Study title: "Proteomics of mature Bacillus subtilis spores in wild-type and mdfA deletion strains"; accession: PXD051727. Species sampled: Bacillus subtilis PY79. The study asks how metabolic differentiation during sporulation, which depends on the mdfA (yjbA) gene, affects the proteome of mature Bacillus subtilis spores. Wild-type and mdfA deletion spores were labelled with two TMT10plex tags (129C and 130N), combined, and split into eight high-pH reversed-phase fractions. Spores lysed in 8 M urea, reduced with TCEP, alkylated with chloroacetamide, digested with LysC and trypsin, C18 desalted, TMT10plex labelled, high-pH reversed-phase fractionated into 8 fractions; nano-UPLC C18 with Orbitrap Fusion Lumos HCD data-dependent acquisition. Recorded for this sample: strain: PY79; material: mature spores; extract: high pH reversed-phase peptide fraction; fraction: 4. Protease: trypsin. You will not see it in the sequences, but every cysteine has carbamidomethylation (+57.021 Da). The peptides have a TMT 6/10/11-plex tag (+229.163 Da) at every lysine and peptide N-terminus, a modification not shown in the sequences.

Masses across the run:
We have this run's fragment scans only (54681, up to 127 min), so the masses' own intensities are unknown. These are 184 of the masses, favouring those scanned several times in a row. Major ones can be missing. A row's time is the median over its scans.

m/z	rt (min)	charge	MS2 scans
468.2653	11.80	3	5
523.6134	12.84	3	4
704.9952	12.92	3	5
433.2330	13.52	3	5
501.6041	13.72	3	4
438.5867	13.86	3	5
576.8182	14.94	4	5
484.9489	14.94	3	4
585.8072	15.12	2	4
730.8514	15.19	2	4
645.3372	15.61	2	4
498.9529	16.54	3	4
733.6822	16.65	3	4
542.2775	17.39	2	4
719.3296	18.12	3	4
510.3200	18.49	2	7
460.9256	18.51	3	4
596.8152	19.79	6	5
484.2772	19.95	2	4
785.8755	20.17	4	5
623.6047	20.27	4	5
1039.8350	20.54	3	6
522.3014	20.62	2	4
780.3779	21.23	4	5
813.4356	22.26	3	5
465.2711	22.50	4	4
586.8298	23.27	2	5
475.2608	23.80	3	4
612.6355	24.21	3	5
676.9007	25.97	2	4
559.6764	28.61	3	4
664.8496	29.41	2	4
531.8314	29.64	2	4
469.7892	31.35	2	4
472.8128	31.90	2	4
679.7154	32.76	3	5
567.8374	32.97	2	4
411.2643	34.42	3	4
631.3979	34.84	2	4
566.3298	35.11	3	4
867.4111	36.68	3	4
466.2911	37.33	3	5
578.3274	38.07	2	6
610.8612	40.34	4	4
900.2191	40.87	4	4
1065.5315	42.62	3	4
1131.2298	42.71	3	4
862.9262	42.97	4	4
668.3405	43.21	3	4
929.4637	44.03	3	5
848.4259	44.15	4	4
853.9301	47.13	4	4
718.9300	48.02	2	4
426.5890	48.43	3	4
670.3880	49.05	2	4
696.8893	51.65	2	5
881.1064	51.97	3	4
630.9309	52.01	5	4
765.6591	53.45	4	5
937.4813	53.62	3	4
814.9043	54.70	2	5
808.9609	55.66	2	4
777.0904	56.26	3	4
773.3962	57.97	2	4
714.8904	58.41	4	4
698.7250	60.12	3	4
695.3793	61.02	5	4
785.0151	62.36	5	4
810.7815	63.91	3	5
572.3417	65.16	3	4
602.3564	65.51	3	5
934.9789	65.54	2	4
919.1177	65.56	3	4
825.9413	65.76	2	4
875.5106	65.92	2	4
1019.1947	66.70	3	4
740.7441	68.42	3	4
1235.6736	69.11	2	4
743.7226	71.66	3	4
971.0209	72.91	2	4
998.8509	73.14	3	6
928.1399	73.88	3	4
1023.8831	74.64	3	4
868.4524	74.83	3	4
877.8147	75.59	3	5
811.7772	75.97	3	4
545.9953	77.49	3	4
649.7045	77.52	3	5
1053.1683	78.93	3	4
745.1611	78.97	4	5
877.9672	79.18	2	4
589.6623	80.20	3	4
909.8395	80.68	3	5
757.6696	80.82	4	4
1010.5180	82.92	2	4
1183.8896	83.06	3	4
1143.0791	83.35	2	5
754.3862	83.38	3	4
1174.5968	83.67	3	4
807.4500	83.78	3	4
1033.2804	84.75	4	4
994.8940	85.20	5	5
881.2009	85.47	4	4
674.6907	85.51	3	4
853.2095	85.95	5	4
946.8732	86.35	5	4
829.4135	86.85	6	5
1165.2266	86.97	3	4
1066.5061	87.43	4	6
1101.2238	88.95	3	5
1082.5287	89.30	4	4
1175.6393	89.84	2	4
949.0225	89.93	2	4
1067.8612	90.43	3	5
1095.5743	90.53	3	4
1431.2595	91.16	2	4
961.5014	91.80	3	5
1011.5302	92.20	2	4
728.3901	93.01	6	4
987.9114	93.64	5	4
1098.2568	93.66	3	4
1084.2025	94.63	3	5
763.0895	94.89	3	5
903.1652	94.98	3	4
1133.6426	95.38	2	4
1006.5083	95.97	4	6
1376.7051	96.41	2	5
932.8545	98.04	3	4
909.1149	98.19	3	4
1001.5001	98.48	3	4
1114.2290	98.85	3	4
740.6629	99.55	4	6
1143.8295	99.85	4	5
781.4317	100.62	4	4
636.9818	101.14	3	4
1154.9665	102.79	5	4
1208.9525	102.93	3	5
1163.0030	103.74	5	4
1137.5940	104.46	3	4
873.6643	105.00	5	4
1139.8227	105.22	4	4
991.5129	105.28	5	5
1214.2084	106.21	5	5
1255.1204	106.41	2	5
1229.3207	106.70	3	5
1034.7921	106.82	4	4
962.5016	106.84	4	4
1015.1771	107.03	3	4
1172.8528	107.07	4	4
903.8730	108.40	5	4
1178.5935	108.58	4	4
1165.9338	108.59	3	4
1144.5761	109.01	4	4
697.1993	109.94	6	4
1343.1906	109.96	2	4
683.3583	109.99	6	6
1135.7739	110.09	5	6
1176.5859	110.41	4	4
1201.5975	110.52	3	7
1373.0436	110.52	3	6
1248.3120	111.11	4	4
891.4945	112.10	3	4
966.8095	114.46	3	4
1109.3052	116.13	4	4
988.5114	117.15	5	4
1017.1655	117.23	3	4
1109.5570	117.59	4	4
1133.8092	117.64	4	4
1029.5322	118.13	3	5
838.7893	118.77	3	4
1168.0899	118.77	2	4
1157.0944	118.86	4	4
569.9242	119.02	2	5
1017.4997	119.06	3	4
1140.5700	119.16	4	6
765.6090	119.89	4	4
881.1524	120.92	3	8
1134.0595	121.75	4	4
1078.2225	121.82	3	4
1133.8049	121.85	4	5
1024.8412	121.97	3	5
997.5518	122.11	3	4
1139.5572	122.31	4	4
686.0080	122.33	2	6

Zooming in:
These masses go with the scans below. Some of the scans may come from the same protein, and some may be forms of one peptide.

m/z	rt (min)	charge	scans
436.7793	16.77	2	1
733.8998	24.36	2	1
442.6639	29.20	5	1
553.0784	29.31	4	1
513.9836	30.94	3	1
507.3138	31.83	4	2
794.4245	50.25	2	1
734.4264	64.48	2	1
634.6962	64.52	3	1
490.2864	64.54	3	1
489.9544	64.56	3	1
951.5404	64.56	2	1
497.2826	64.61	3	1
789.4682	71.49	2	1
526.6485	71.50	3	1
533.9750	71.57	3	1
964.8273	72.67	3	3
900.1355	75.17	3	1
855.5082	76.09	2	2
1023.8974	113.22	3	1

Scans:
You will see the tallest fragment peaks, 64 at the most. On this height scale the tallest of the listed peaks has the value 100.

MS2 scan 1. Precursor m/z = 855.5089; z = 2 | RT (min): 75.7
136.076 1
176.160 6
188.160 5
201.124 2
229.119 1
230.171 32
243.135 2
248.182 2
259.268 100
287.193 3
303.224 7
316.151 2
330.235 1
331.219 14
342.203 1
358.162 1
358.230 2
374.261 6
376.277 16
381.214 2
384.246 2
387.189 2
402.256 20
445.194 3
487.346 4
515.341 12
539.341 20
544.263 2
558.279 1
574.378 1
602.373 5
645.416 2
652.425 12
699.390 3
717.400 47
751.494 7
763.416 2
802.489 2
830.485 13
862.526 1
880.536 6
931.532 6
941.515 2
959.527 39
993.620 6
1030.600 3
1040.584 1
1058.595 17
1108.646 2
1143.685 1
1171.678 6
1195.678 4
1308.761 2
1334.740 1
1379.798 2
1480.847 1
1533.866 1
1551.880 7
Fragment ions:
717.400: b5
959.527: b7
230.171: tag ion
539.341: y2
402.256: b2
1058.595: b8
376.277: y1
331.219: b1
830.485: b6
515.341: b3
652.425: y3
751.494: y4
303.224: a1
1171.678: b9
993.620: y6
374.261: a2
880.536: y5
931.532: a7
602.373: b4
1195.678: y8
487.346: a3
445.194: int(SDIE)
699.390: b5-H2O
1030.600: a8
802.489: a6
1108.646: y7
941.515: b7-H2O
316.151: int(LSD)
243.135: int(IE)
1308.761: y9
384.246: b2-H2O
1379.798: y10
387.189: int(ALSD)
201.124: int(LS)
342.203: int(IEV)
358.162: int(DIE)
1040.584: b8-H2O
1334.740: b10
229.119: int(DI)
136.076: immonium Y
574.378: a4
1143.685: a9
862.526: y5-H2O
Interpretation: TALSDIEVIYK (99%)

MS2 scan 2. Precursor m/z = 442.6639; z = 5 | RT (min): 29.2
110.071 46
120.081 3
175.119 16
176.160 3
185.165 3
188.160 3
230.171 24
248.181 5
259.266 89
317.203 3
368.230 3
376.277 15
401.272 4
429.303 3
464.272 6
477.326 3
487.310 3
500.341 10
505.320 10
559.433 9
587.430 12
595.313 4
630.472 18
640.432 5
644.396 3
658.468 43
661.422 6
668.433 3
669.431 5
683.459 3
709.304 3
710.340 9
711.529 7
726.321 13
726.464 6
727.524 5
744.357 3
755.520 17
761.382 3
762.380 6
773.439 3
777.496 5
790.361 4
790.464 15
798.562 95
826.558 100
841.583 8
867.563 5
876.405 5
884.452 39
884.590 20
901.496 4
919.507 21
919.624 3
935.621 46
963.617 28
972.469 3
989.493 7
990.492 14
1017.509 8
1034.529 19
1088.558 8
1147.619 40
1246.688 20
Fragment ions:
826.558: b4
798.562: a4
110.071: immonium H
935.621: a5
658.468: b2
1147.619: y7
963.617: b5
230.171: tag ion
919.507: y5
1246.688: y8
1034.529: y6
630.472: a2
755.520: b3
790.464: y4
376.277: y1
587.430: b1
505.320: y2
559.433: a1
1017.509: y6-NH3
661.422: y3
727.524: a3
901.496: y5-H2O
644.396: y3-NH3
487.310: y2-H2O
773.439: y4-NH3
Interpretation: KAPAHVIDEEREK (99%)

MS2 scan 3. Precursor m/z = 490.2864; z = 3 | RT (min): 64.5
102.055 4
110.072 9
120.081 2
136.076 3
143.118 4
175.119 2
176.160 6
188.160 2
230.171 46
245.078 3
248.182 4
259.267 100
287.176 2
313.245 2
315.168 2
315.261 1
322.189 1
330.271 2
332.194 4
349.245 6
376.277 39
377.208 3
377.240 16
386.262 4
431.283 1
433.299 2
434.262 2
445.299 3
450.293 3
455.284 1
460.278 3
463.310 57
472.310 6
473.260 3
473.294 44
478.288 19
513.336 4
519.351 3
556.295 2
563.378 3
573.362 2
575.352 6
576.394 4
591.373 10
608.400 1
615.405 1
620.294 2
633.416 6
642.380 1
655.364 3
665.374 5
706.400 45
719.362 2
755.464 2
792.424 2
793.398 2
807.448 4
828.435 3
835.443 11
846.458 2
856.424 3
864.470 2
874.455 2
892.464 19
Fragment ions:
463.310: y2
230.171: tag ion
706.400: b4
376.277: y1
892.464: b6
478.288: b2
377.240: b1
835.443: b5
591.373: b3
633.416: y4
349.245: a1
576.394: y3
102.055: immonium E
807.448: a5
563.378: a3
460.278: b2-H2O
445.299: y2-H2O
245.078: int(DE)
450.293: a2
120.081: immonium F
874.455: b6-H2O
864.470: a6
573.362: b3-H2O
615.405: y4-H2O
Interpretation: FTLDEGLSK selected as M+1 (99%)

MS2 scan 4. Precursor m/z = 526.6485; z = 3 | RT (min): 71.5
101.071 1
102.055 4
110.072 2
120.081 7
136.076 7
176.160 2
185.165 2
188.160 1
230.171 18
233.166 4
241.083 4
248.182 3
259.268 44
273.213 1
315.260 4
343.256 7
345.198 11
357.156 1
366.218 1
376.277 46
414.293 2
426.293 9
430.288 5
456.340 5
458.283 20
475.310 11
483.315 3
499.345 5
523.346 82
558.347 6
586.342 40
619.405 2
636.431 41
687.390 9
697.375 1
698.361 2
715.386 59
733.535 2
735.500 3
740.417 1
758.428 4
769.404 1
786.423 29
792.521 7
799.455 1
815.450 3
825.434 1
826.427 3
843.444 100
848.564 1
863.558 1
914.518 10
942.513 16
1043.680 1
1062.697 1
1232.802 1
Fragment ions:
843.444: b6
523.346: y2
715.386: b4
376.277: y1
636.431: y3
586.342: b3
786.423: b5
458.283: b2
230.171: tag ion
942.513: b7
345.198: b1
914.518: a7
687.390: a4
120.081: immonium F
792.521: y5
558.347: a3
430.288: a2
758.428: a5
102.055: immonium E
815.450: a6
735.500: y4
619.405: y3-NH3
698.361: b4-NH3
825.434: b6-H2O
863.558: y6
697.375: b4-H2O
101.071: immonium Q
769.404: b5-NH3
Interpretation: DLQEAGVLFK (99%)

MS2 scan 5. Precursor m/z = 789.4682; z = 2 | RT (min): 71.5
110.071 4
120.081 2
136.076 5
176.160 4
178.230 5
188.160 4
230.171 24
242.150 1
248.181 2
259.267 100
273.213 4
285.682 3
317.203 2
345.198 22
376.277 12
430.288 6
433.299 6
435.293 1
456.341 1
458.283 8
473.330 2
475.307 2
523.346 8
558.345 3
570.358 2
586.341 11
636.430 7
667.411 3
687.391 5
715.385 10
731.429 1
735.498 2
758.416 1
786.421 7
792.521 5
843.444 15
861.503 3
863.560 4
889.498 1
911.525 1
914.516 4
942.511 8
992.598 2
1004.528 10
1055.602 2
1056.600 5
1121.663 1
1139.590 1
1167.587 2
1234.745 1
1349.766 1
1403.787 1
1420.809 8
Same neutral mass as scan 4, at another charge and at about the same time. Recurring here: that scan's b6, b7, y1, y2, y3, y4, y5 and y6.
Fragment ions:
230.171: tag ion
345.198: b1
843.444: b6
376.277: y1
586.341: b3
715.385: b4
523.346: y2
458.283: b2
942.511: b7
786.421: b5
636.430: y3
430.288: a2
687.391: a4
792.521: y5
914.516: a7
863.560: y6
558.345: a3
735.498: y4
317.203: a1
992.598: y7
120.081: immonium F
1055.602: b8
Interpretation: DLQEAGVLFK (99%)

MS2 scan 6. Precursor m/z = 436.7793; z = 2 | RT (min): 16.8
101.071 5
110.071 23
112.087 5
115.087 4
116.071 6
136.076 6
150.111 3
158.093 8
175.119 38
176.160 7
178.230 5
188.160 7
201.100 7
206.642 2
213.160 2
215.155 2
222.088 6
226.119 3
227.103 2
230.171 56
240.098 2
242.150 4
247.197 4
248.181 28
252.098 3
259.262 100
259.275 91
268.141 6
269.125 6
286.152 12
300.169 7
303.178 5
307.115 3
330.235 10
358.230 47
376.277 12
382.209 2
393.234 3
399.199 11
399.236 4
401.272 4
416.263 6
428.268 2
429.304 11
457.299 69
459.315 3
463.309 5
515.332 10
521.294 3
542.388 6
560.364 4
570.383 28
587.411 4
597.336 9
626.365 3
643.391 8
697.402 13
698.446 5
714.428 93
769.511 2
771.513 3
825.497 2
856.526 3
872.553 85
Fragment ions: none made
Interpretation: unknown

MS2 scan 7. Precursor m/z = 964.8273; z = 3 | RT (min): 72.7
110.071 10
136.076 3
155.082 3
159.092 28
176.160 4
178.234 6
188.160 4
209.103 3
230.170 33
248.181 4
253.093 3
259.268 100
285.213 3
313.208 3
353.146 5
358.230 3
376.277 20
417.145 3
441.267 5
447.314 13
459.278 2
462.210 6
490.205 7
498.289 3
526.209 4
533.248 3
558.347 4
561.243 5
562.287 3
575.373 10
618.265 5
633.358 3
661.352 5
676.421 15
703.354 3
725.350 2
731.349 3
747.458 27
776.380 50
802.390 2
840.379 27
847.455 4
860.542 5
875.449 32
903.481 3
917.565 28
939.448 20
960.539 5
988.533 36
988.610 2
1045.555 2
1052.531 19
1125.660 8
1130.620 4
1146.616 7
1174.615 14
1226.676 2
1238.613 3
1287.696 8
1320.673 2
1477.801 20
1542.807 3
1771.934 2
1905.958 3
Fragment ions:
776.380: b5-CH4SO
988.533: b7-CH4SO
230.170: tag ion
875.449: b6-CH4SO
917.565: y7
159.092: immonium W
840.379: b5
747.458: y5
376.277: y1
1477.801: y13-CH4SO
939.448: b6
1052.531: b7
676.421: y4
1174.615: b8-CH4SO
447.314: y2
110.071: immonium H
575.373: y3
1125.660: y9
1287.696: b9-CH4SO
860.542: y6
441.267: b2-CH4SO
661.352: b4-CH4SO
558.347: y3-NH3
417.145: int(PGM[+15.9949]D)
136.076: immonium Y
498.289: b3-CH4SO
1238.613: b8
562.287: b3
988.610: y8
725.350: b4
Interpretation: M[+15.9949]QGYDVLWLPGM[+15.9949]DHAGIATQAK (98%)

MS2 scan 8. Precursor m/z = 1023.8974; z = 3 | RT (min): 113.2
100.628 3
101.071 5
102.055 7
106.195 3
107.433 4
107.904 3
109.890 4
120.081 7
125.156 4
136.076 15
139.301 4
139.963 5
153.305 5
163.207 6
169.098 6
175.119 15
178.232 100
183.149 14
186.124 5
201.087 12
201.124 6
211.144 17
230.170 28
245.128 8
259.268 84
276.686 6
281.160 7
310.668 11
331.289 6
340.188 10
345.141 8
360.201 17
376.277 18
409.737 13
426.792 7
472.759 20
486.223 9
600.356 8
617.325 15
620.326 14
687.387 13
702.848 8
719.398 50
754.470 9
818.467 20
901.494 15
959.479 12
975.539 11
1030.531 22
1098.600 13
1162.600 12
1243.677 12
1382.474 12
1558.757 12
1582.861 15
Fragment ions:
719.398: b5
230.170: tag ion
818.467: b6
617.325: y5
175.119: y1
620.326: b4
1098.600: b10-CH4SO
959.479: y8
1162.600: b10
754.470: b6-CH4SO
102.055: immonium E
Interpretation: AM[+15.9949]TAVVSGAEVILPLEGLINIDEEIAR selected as M+1 (90%)

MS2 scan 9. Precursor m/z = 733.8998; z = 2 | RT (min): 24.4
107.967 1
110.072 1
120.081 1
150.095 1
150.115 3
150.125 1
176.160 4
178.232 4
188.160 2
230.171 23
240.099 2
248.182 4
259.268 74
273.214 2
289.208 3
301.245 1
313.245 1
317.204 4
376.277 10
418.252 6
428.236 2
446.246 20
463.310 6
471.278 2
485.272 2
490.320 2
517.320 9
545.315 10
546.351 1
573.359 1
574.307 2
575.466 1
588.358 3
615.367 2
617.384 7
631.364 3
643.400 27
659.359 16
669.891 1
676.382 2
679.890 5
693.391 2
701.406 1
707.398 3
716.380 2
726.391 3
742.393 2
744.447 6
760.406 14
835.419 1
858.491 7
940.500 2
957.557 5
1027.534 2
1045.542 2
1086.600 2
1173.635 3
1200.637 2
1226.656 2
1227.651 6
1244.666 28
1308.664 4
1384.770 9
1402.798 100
Fragment ions:
643.400: y4-CH4SO
230.171: tag ion
446.246: b2
659.359: b4
760.406: b5
545.315: b3
376.277: y1
517.320: a3
858.491: y6-CH4SO
463.310: y2
744.447: y5-CH4SO
418.252: a2
957.557: y7-CH4SO
317.204: b1
707.398: y4
289.208: a1
631.364: a4
1086.600: y8-CH4SO
742.393: b5-H2O
940.500: b7-CH4SO
1027.534: b8-CH4SO
428.236: b2-H2O
Interpretation: SEVNTPM[+15.9949]SK (99%)

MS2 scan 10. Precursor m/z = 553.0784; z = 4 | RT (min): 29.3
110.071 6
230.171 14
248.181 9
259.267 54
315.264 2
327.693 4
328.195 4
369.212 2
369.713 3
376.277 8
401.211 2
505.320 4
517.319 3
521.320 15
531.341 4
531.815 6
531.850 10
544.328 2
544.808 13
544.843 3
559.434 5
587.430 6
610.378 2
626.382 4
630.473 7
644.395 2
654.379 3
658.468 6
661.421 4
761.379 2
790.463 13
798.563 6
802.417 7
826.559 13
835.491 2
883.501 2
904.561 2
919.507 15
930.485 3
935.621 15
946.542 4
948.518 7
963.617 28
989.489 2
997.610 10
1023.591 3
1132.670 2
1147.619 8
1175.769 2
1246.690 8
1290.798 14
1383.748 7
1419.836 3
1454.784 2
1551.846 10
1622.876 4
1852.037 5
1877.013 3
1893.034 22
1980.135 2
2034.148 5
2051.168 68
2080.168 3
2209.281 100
Same neutral mass as scan 2, in a different charge state and at about the same time. The peaks in common include scan 2's b5, y1, y2, y3, y4, y5, y7 and y8.
Fragment ions:
963.617: b5
919.507: y5
935.621: a5
1290.798: b8
230.171: tag ion
826.559: b4
790.463: y4
531.850: b6 2+
1551.846: y11
1147.619: y7
376.277: y1
1246.690: y8
1383.748: y9
630.473: a2
798.563: a4
587.430: b1
658.468: b2
110.071: immonium H
559.434: a1
1622.876: y12
661.421: y3
505.320: y2
1419.836: b9
1454.784: y10
1175.769: b7
644.395: y3-NH3
Interpretation: KAPAHVIDEEREK (99%)

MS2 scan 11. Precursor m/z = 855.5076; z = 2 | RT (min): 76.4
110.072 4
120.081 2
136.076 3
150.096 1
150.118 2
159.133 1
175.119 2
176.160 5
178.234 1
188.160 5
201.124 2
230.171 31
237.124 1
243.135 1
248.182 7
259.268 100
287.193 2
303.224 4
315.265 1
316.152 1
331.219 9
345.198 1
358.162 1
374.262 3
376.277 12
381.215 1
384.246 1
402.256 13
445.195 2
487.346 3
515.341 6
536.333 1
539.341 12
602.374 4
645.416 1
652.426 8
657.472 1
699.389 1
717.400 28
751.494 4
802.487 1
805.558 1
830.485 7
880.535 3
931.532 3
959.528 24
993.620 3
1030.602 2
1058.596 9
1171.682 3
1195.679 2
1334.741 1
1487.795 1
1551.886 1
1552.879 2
Same precursor as scan 1. Shared peaks include that scan's b10, y1, y2, y3, y4, y5, y6 and y8.
Fragment ions:
230.171: tag ion
717.400: b5
959.528: b7
402.256: b2
376.277: y1
539.341: y2
1058.596: b8
331.219: b1
652.426: y3
830.485: b6
515.341: b3
751.494: y4
303.224: a1
602.374: b4
374.262: a2
880.535: y5
136.076: immonium Y
993.620: y6
931.532: a7
1171.682: b9
487.346: a3
1195.679: y8
1030.602: a8
445.195: int(SDIE)
201.124: int(LS)
699.389: b5-H2O
243.135: int(IE)
316.152: int(LSD)
384.246: b2-H2O
1334.741: b10
802.487: a6
358.162: int(DIE)
Interpretation: TALSDIEVIYK (99%)

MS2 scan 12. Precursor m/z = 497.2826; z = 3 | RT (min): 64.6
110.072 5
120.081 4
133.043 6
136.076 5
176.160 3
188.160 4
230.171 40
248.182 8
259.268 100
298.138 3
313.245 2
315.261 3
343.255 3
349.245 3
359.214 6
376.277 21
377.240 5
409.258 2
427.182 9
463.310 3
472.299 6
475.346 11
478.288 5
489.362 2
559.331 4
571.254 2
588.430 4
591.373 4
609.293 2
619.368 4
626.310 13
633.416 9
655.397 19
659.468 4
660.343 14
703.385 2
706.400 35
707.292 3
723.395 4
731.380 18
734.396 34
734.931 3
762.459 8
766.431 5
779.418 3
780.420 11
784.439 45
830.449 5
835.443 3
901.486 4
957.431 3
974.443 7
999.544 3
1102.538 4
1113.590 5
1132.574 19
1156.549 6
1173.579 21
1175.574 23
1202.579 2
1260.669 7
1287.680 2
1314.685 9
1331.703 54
Fragment ions:
784.439: y5
230.171: tag ion
706.400: b4
376.277: y1
633.416: y4
377.240: b1
478.288: b2
766.431: y5-H2O
120.081: immonium F
591.373: b3
349.245: a1
463.310: y2
Interpretation: FTLDEGLSK plus a sodium ion in place of a proton (+21.982 Da), site not determined (90%)

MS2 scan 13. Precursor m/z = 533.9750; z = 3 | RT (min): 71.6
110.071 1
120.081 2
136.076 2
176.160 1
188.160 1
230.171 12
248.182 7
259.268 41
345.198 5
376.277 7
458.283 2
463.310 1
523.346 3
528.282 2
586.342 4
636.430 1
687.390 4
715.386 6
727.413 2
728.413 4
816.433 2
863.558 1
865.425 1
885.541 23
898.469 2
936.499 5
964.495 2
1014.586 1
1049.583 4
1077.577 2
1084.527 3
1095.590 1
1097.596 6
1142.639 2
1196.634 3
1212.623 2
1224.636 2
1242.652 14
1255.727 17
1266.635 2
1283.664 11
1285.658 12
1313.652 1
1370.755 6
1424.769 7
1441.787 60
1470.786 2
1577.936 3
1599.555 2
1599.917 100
Fragment ions:
1599.917: p
1255.727: y9
230.171: tag ion
376.277: y1
345.198: b1
936.499: a7
586.342: b3
1049.583: a8
523.346: y2
120.081: immonium F
1077.577: b8
458.283: b2
964.495: b7
1142.639: y8
1014.586: y7
636.430: y3
863.558: y6
865.425: b6
Interpretation: DLQEAGVLFK with a sodium ion in place of a proton (+21.982 Da) (unlocalised) (40%)

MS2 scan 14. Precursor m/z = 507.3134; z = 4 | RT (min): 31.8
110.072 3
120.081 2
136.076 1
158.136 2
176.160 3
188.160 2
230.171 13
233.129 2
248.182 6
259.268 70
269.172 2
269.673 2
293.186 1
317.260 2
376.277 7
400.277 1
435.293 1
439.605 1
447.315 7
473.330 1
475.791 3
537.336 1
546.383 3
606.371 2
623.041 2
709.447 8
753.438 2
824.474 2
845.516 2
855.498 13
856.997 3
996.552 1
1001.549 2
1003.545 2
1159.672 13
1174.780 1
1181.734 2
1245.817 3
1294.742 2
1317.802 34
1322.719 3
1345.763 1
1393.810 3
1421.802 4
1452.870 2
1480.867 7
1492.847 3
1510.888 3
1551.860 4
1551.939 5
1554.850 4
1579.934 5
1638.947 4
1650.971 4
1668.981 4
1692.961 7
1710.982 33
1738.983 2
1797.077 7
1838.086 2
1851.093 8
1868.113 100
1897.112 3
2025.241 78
Fragment ions:
1317.802: b5
230.171: tag ion
709.447: y4
1480.867: b6
376.277: y1
447.315: y2
1551.939: a7
1579.934: b7
1650.971: b8
546.383: y3
1452.870: a6
824.474: y5
845.516: b3
1181.734: y6
136.076: immonium Y
Interpretation: EKEKDYVAK (99%)

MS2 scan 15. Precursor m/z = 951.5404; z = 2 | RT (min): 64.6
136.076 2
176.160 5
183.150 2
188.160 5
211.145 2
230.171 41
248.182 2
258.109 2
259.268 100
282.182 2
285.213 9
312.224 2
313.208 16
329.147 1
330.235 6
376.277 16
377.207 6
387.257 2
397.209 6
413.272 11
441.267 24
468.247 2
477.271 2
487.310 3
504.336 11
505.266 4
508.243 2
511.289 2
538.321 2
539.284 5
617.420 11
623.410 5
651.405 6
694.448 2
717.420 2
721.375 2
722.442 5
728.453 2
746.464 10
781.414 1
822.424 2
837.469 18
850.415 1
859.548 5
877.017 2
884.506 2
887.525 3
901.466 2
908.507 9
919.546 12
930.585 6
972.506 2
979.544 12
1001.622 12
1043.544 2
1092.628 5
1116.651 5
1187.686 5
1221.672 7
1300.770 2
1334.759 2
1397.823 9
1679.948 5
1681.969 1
Fragment ions:
230.171: tag ion
441.267: b2-CH4SO
837.469: b6-CH4SO
376.277: y1
919.546: p-CH4SO 2+
1001.622: y7
979.544: b8-CH4SO
504.336: y2
617.420: y3
746.464: y4
1397.823: y11
908.507: b7-CH4SO
1221.672: b10-CH4SO
651.405: b4-CH4SO
377.207: b1
930.585: y6
397.209: int(PLAD)
1187.686: y9
1116.651: y8
722.442: b5-CH4SO
859.548: y5
1092.628: b9-CH4SO
539.284: int(PLADAA)
505.266: b2
487.310: y2-NH3
468.247: int(PLADA)
901.466: b6
1334.759: b11-CH4SO
258.109: int(ADA)
538.321: b3-CH4SO
1043.544: b8
477.271: a2
1300.770: y10
972.506: b7
728.453: y4-H2O
282.182: int(PLA)
329.147: int(ADAA)
Interpretation: M[+15.9949]QPLADAAIELQK (99%)

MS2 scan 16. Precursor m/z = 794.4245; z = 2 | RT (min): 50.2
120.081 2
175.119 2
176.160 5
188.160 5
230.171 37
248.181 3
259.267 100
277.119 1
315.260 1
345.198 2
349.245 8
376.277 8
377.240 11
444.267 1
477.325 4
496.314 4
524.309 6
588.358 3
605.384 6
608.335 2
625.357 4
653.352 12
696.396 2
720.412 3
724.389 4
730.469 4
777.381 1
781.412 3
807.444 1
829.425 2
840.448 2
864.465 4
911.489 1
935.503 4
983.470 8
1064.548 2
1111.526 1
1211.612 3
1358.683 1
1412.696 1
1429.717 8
Fragment ions:
230.171: tag ion
653.352: b3
377.240: b1
983.470: b7
376.277: y1
349.245: a1
605.384: y3
524.309: b2
625.357: a3
724.389: b4
477.325: y2
935.503: y7
496.314: a2
864.465: y6
1211.612: y9
781.412: b5
588.358: y3-NH3
720.412: y4
696.396: a4
1064.548: y8
120.081: immonium F
1111.526: b8
807.444: y5
Interpretation: FFEAGSDQTK (99%)

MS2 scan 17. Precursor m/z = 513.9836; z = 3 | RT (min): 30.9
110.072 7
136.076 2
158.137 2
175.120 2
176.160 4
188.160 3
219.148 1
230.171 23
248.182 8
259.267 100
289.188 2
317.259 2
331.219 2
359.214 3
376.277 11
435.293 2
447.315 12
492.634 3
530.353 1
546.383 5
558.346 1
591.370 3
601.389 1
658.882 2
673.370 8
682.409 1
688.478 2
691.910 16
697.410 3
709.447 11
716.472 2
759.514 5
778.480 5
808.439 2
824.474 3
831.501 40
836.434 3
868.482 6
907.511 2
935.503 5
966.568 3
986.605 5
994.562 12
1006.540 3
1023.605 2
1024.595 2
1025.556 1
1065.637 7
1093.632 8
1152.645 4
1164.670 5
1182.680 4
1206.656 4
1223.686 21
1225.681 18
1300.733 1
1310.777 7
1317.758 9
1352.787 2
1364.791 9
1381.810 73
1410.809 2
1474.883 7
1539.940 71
Compared with scan 14, the neutral mass is about 486.30 Da lighter. The peaks in common include that scan's y1, y2, y3, y4 and y5. Shifted by that mass: that scan's b3 to 359.214 (b1 here), b5 to 831.501 (b3 here), b6 to 994.562 (b4 here), b7 to 1093.632 (b5 here), b8 to 1164.670 (b6 here).
Fragment ions:
1539.940: p
831.501: b3
230.171: tag ion
447.315: y2
994.562: b4
709.447: y4
376.277: y1
1093.632: b5
1065.637: a5
1164.670: b6
546.383: y3
966.568: a4
824.474: y5
359.214: b1
591.370: y6 2+
688.478: a2
136.076: immonium Y
331.219: a1
716.472: b2
Interpretation: EKDYVAK (99%)

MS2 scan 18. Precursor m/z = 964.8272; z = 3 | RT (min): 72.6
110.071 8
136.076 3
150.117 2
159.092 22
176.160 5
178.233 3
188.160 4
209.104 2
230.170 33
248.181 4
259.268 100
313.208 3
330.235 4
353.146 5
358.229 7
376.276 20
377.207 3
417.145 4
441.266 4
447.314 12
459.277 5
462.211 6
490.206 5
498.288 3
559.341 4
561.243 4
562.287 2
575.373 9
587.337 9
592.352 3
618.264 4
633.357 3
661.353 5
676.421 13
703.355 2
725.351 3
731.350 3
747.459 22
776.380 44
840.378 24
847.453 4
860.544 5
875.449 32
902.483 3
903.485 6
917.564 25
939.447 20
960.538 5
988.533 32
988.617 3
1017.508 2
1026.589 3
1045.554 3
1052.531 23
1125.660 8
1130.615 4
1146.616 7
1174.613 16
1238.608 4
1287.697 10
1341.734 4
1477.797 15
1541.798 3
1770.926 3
The same precursor as scan 7 and at about the same time. The peaks in common include scan 7's y1, y2, y3, y4, y5, y6, y7 and y9.
Fragment ions:
776.380: b5-CH4SO
230.170: tag ion
988.533: b7-CH4SO
875.449: b6-CH4SO
917.564: y7
840.378: b5
1052.531: b7
159.092: immonium W
747.459: y5
376.276: y1
939.447: b6
1174.613: b8-CH4SO
1477.797: y13-CH4SO
676.421: y4
447.314: y2
1287.697: b9-CH4SO
575.373: y3
110.071: immonium H
1125.660: y9
661.353: b4-CH4SO
860.544: y6
1238.608: b8
417.145: int(PGM[+15.9949]D)
441.266: b2-CH4SO
377.207: b1
498.288: b3-CH4SO
725.351: b4
1541.798: y13
136.076: immonium Y
562.287: b3
Interpretation: M[+15.9949]QGYDVLWLPGM[+15.9949]DHAGIATQAK (99%)

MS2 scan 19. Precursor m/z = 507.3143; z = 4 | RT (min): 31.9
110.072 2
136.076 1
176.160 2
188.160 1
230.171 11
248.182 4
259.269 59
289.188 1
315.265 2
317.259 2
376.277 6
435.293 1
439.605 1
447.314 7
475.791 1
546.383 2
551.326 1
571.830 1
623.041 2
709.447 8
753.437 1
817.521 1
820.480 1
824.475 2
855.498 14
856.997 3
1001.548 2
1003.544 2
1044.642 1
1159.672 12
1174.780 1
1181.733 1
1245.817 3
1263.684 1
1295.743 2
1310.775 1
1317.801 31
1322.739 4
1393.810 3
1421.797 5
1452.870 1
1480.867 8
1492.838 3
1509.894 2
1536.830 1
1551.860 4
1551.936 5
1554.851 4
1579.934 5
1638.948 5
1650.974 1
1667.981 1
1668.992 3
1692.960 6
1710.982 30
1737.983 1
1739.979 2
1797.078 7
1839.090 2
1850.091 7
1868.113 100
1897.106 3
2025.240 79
Same precursor as scan 14 and at about the same time. Recurring here: that scan's b7, b8, y1, y2, y3, y4, y5 and y6.
Fragment ions:
1317.801: b5
230.171: tag ion
709.447: y4
1480.867: b6
447.314: y2
376.277: y1
1579.934: b7
1551.936: a7
546.383: y3
824.475: y5
1452.870: a6
1650.974: b8
1181.733: y6
1310.775: y7
136.076: immonium Y
817.521: a3
Interpretation: EKEKDYVAK (99%)

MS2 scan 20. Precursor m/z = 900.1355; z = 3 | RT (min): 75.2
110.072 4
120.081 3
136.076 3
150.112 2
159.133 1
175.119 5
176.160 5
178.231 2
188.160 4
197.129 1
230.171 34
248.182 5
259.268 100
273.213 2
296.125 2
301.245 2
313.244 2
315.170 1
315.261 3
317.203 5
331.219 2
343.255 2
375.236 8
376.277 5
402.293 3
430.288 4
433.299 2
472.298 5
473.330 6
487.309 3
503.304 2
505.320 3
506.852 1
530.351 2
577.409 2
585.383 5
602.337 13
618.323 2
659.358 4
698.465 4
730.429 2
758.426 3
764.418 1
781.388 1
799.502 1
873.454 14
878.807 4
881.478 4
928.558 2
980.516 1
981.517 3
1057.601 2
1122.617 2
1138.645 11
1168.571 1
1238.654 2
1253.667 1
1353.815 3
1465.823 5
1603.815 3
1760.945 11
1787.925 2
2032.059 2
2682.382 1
Fragment ions:
230.171: tag ion
873.454: b7
602.337: b4
1138.645: y8
1760.945: y14-CH4SO
375.236: y3
1465.823: y11
175.119: y1
317.203: b1
430.288: b2
659.358: b5
758.426: b6
487.309: b3
136.076: immonium Y
402.293: a2
730.429: a6
618.323: y6
2032.059: y17-CH4SO
781.388: y7
1253.667: y9
1168.571: b10-CH4SO
Interpretation: SLGN[+0.9840]GVDPM[+15.9949]DVIDKYGADSLR selected as M+1 (90%)

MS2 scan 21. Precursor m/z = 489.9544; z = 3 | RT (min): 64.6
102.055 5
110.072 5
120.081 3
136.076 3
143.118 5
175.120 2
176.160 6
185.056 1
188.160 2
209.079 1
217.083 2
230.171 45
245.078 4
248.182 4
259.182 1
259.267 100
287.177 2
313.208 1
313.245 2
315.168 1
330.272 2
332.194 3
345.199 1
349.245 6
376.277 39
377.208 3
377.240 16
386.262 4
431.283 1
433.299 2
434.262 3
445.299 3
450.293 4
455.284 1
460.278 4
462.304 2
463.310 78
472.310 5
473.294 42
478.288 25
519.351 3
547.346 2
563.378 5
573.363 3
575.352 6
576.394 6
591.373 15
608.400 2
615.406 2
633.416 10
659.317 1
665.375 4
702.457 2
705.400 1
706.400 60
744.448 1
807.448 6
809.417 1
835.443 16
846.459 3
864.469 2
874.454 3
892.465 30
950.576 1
Compared with scan 12, the neutral mass is about 21.98 Da lighter. The peaks in common include that scan's b1, b2, b3, b4, y1, y2 and y4.
Fragment ions:
463.310: y2
706.400: b4
230.171: tag ion
376.277: y1
892.465: b6
478.288: b2
377.240: b1
835.443: b5
591.373: b3
633.416: y4
576.394: y3
349.245: a1
807.448: a5
102.055: immonium E
563.378: a3
460.278: b2-H2O
245.078: int(DE)
450.293: a2
445.299: y2-H2O
874.454: b6-H2O
573.363: b3-H2O
120.081: immonium F
864.469: a6
615.406: y4-H2O
217.083: int(DE-CO)
744.448: y5-H2O
Interpretation: FTLDEGLSK (99%)

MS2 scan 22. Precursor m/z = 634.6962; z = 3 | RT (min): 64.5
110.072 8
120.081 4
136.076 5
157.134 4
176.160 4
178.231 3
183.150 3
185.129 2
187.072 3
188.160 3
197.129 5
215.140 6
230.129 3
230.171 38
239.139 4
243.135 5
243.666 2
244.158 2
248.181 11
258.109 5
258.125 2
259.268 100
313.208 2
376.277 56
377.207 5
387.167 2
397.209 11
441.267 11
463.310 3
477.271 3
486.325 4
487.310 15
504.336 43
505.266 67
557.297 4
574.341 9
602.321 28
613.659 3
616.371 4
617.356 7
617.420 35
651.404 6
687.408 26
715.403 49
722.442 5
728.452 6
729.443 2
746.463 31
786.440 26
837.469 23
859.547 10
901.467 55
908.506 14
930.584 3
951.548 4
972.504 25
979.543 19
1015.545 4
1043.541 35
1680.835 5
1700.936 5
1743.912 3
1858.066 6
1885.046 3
The same neutral mass as scan 15, at another charge and at about the same time. Shared peaks include that scan's b7, b8, y1, y2, y3, y4, y5 and y6.
Fragment ions:
505.266: b2
376.277: y1
901.467: b6
715.403: b4
504.336: y2
230.171: tag ion
617.420: y3
1043.541: b8
746.463: y4
602.321: b3
687.408: a4
786.440: b5
972.504: b7
837.469: b6-CH4SO
979.543: b8-CH4SO
487.310: y2-NH3
908.506: b7-CH4SO
397.209: int(PLAD)
441.267: b2-CH4SO
859.547: y5
728.452: y4-H2O
215.140: int(IE-CO)
651.404: b4-CH4SO
243.135: int(IE)
722.442: b5-CH4SO
377.207: b1
258.109: int(ADA)
157.134: int(LA-CO)
1015.545: a8
486.325: y2-H2O
951.548: p 2+
187.072: int(AD)
930.584: y6
477.271: a2
729.443: y4-NH3
244.158: y2-NH3 2+
185.129: int(LA)
Interpretation: M[+15.9949]QPLADAAIELQK (99%)

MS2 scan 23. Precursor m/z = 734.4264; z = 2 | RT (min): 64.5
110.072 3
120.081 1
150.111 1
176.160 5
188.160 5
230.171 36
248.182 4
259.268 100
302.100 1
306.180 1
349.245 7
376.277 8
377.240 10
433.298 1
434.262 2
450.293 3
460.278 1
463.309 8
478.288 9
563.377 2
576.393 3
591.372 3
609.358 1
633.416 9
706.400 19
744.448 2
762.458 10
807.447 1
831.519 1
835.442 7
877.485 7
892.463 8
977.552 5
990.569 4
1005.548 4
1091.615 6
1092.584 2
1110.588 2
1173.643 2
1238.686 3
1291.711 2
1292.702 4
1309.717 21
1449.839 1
The same neutral mass as scan 21, in a different charge state and at about the same time. Recurring here: scan 21's b3, b4, b5, b6, y1, y2, y3 and y4.
Fragment ions:
230.171: tag ion
706.400: b4
377.240: b1
762.458: y5
633.416: y4
478.288: b2
892.463: b6
376.277: y1
463.309: y2
349.245: a1
877.485: y6
835.442: b5
1091.615: y8
977.552: a7
990.569: y7
1005.548: b7
591.372: b3
576.393: y3
450.293: a2
1092.584: b8
563.377: a3
744.448: y5-H2O
807.447: a5
460.278: b2-H2O
302.100: int(DEG)
120.081: immonium F
Interpretation: FTLDEGLSK (99%)

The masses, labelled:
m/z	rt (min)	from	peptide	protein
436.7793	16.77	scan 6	not assigned	-
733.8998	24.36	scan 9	SEVNTPM[+15.9949]SK	valS
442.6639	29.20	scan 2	KAPAHVIDEEREK	valS
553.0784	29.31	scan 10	KAPAHVIDEEREK	valS
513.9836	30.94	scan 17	EKDYVAK	valS
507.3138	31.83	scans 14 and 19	EKEKDYVAK	valS
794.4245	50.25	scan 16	FFEAGSDQTK	valS
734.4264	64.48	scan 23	FTLDEGLSK	valS
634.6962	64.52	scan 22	M[+15.9949]QPLADAAIELQK	valS
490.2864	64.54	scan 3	FTLDEGLSK selected as M+1	valS
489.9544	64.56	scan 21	FTLDEGLSK	valS
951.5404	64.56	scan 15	M[+15.9949]QPLADAAIELQK	valS
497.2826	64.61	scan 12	FTLDEGLSK with a sodium ion in place of a proton (+21.982 Da) (unlocalised)	valS
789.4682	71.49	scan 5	DLQEAGVLFK	valS
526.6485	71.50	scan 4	DLQEAGVLFK	valS
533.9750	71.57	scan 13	DLQEAGVLFK + a sodium ion in place of a proton (+21.982 Da) (site open) (only a guess)	valS, if the peptide is right
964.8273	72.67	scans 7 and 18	M[+15.9949]QGYDVLWLPGM[+15.9949]DHAGIATQAK	valS
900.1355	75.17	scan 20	SLGN[+0.9840]GVDPM[+15.9949]DVIDKYGADSLR selected as M+1	valS
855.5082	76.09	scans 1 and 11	TALSDIEVIYK	valS
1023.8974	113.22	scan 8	AM[+15.9949]TAVVSGAEVILPLEGLINIDEEIAR selected as M+1	valS

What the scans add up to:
- Scans 1, 2, 3, 4, 5, 7, 8, 9, 10, 11, 12, 14, 15, 16, 17, 18, 19, 20, 21, 22 and 23: 12 peptides of Valine--tRNA ligase (valS, Q05873). These scans cover residues 30-39, 75-96, 149-157, 187-197, 329-338, 368-380, 529-549, 742-750, 795-821 and 848-867 of its 880 residues. Scan 13 may belong here too.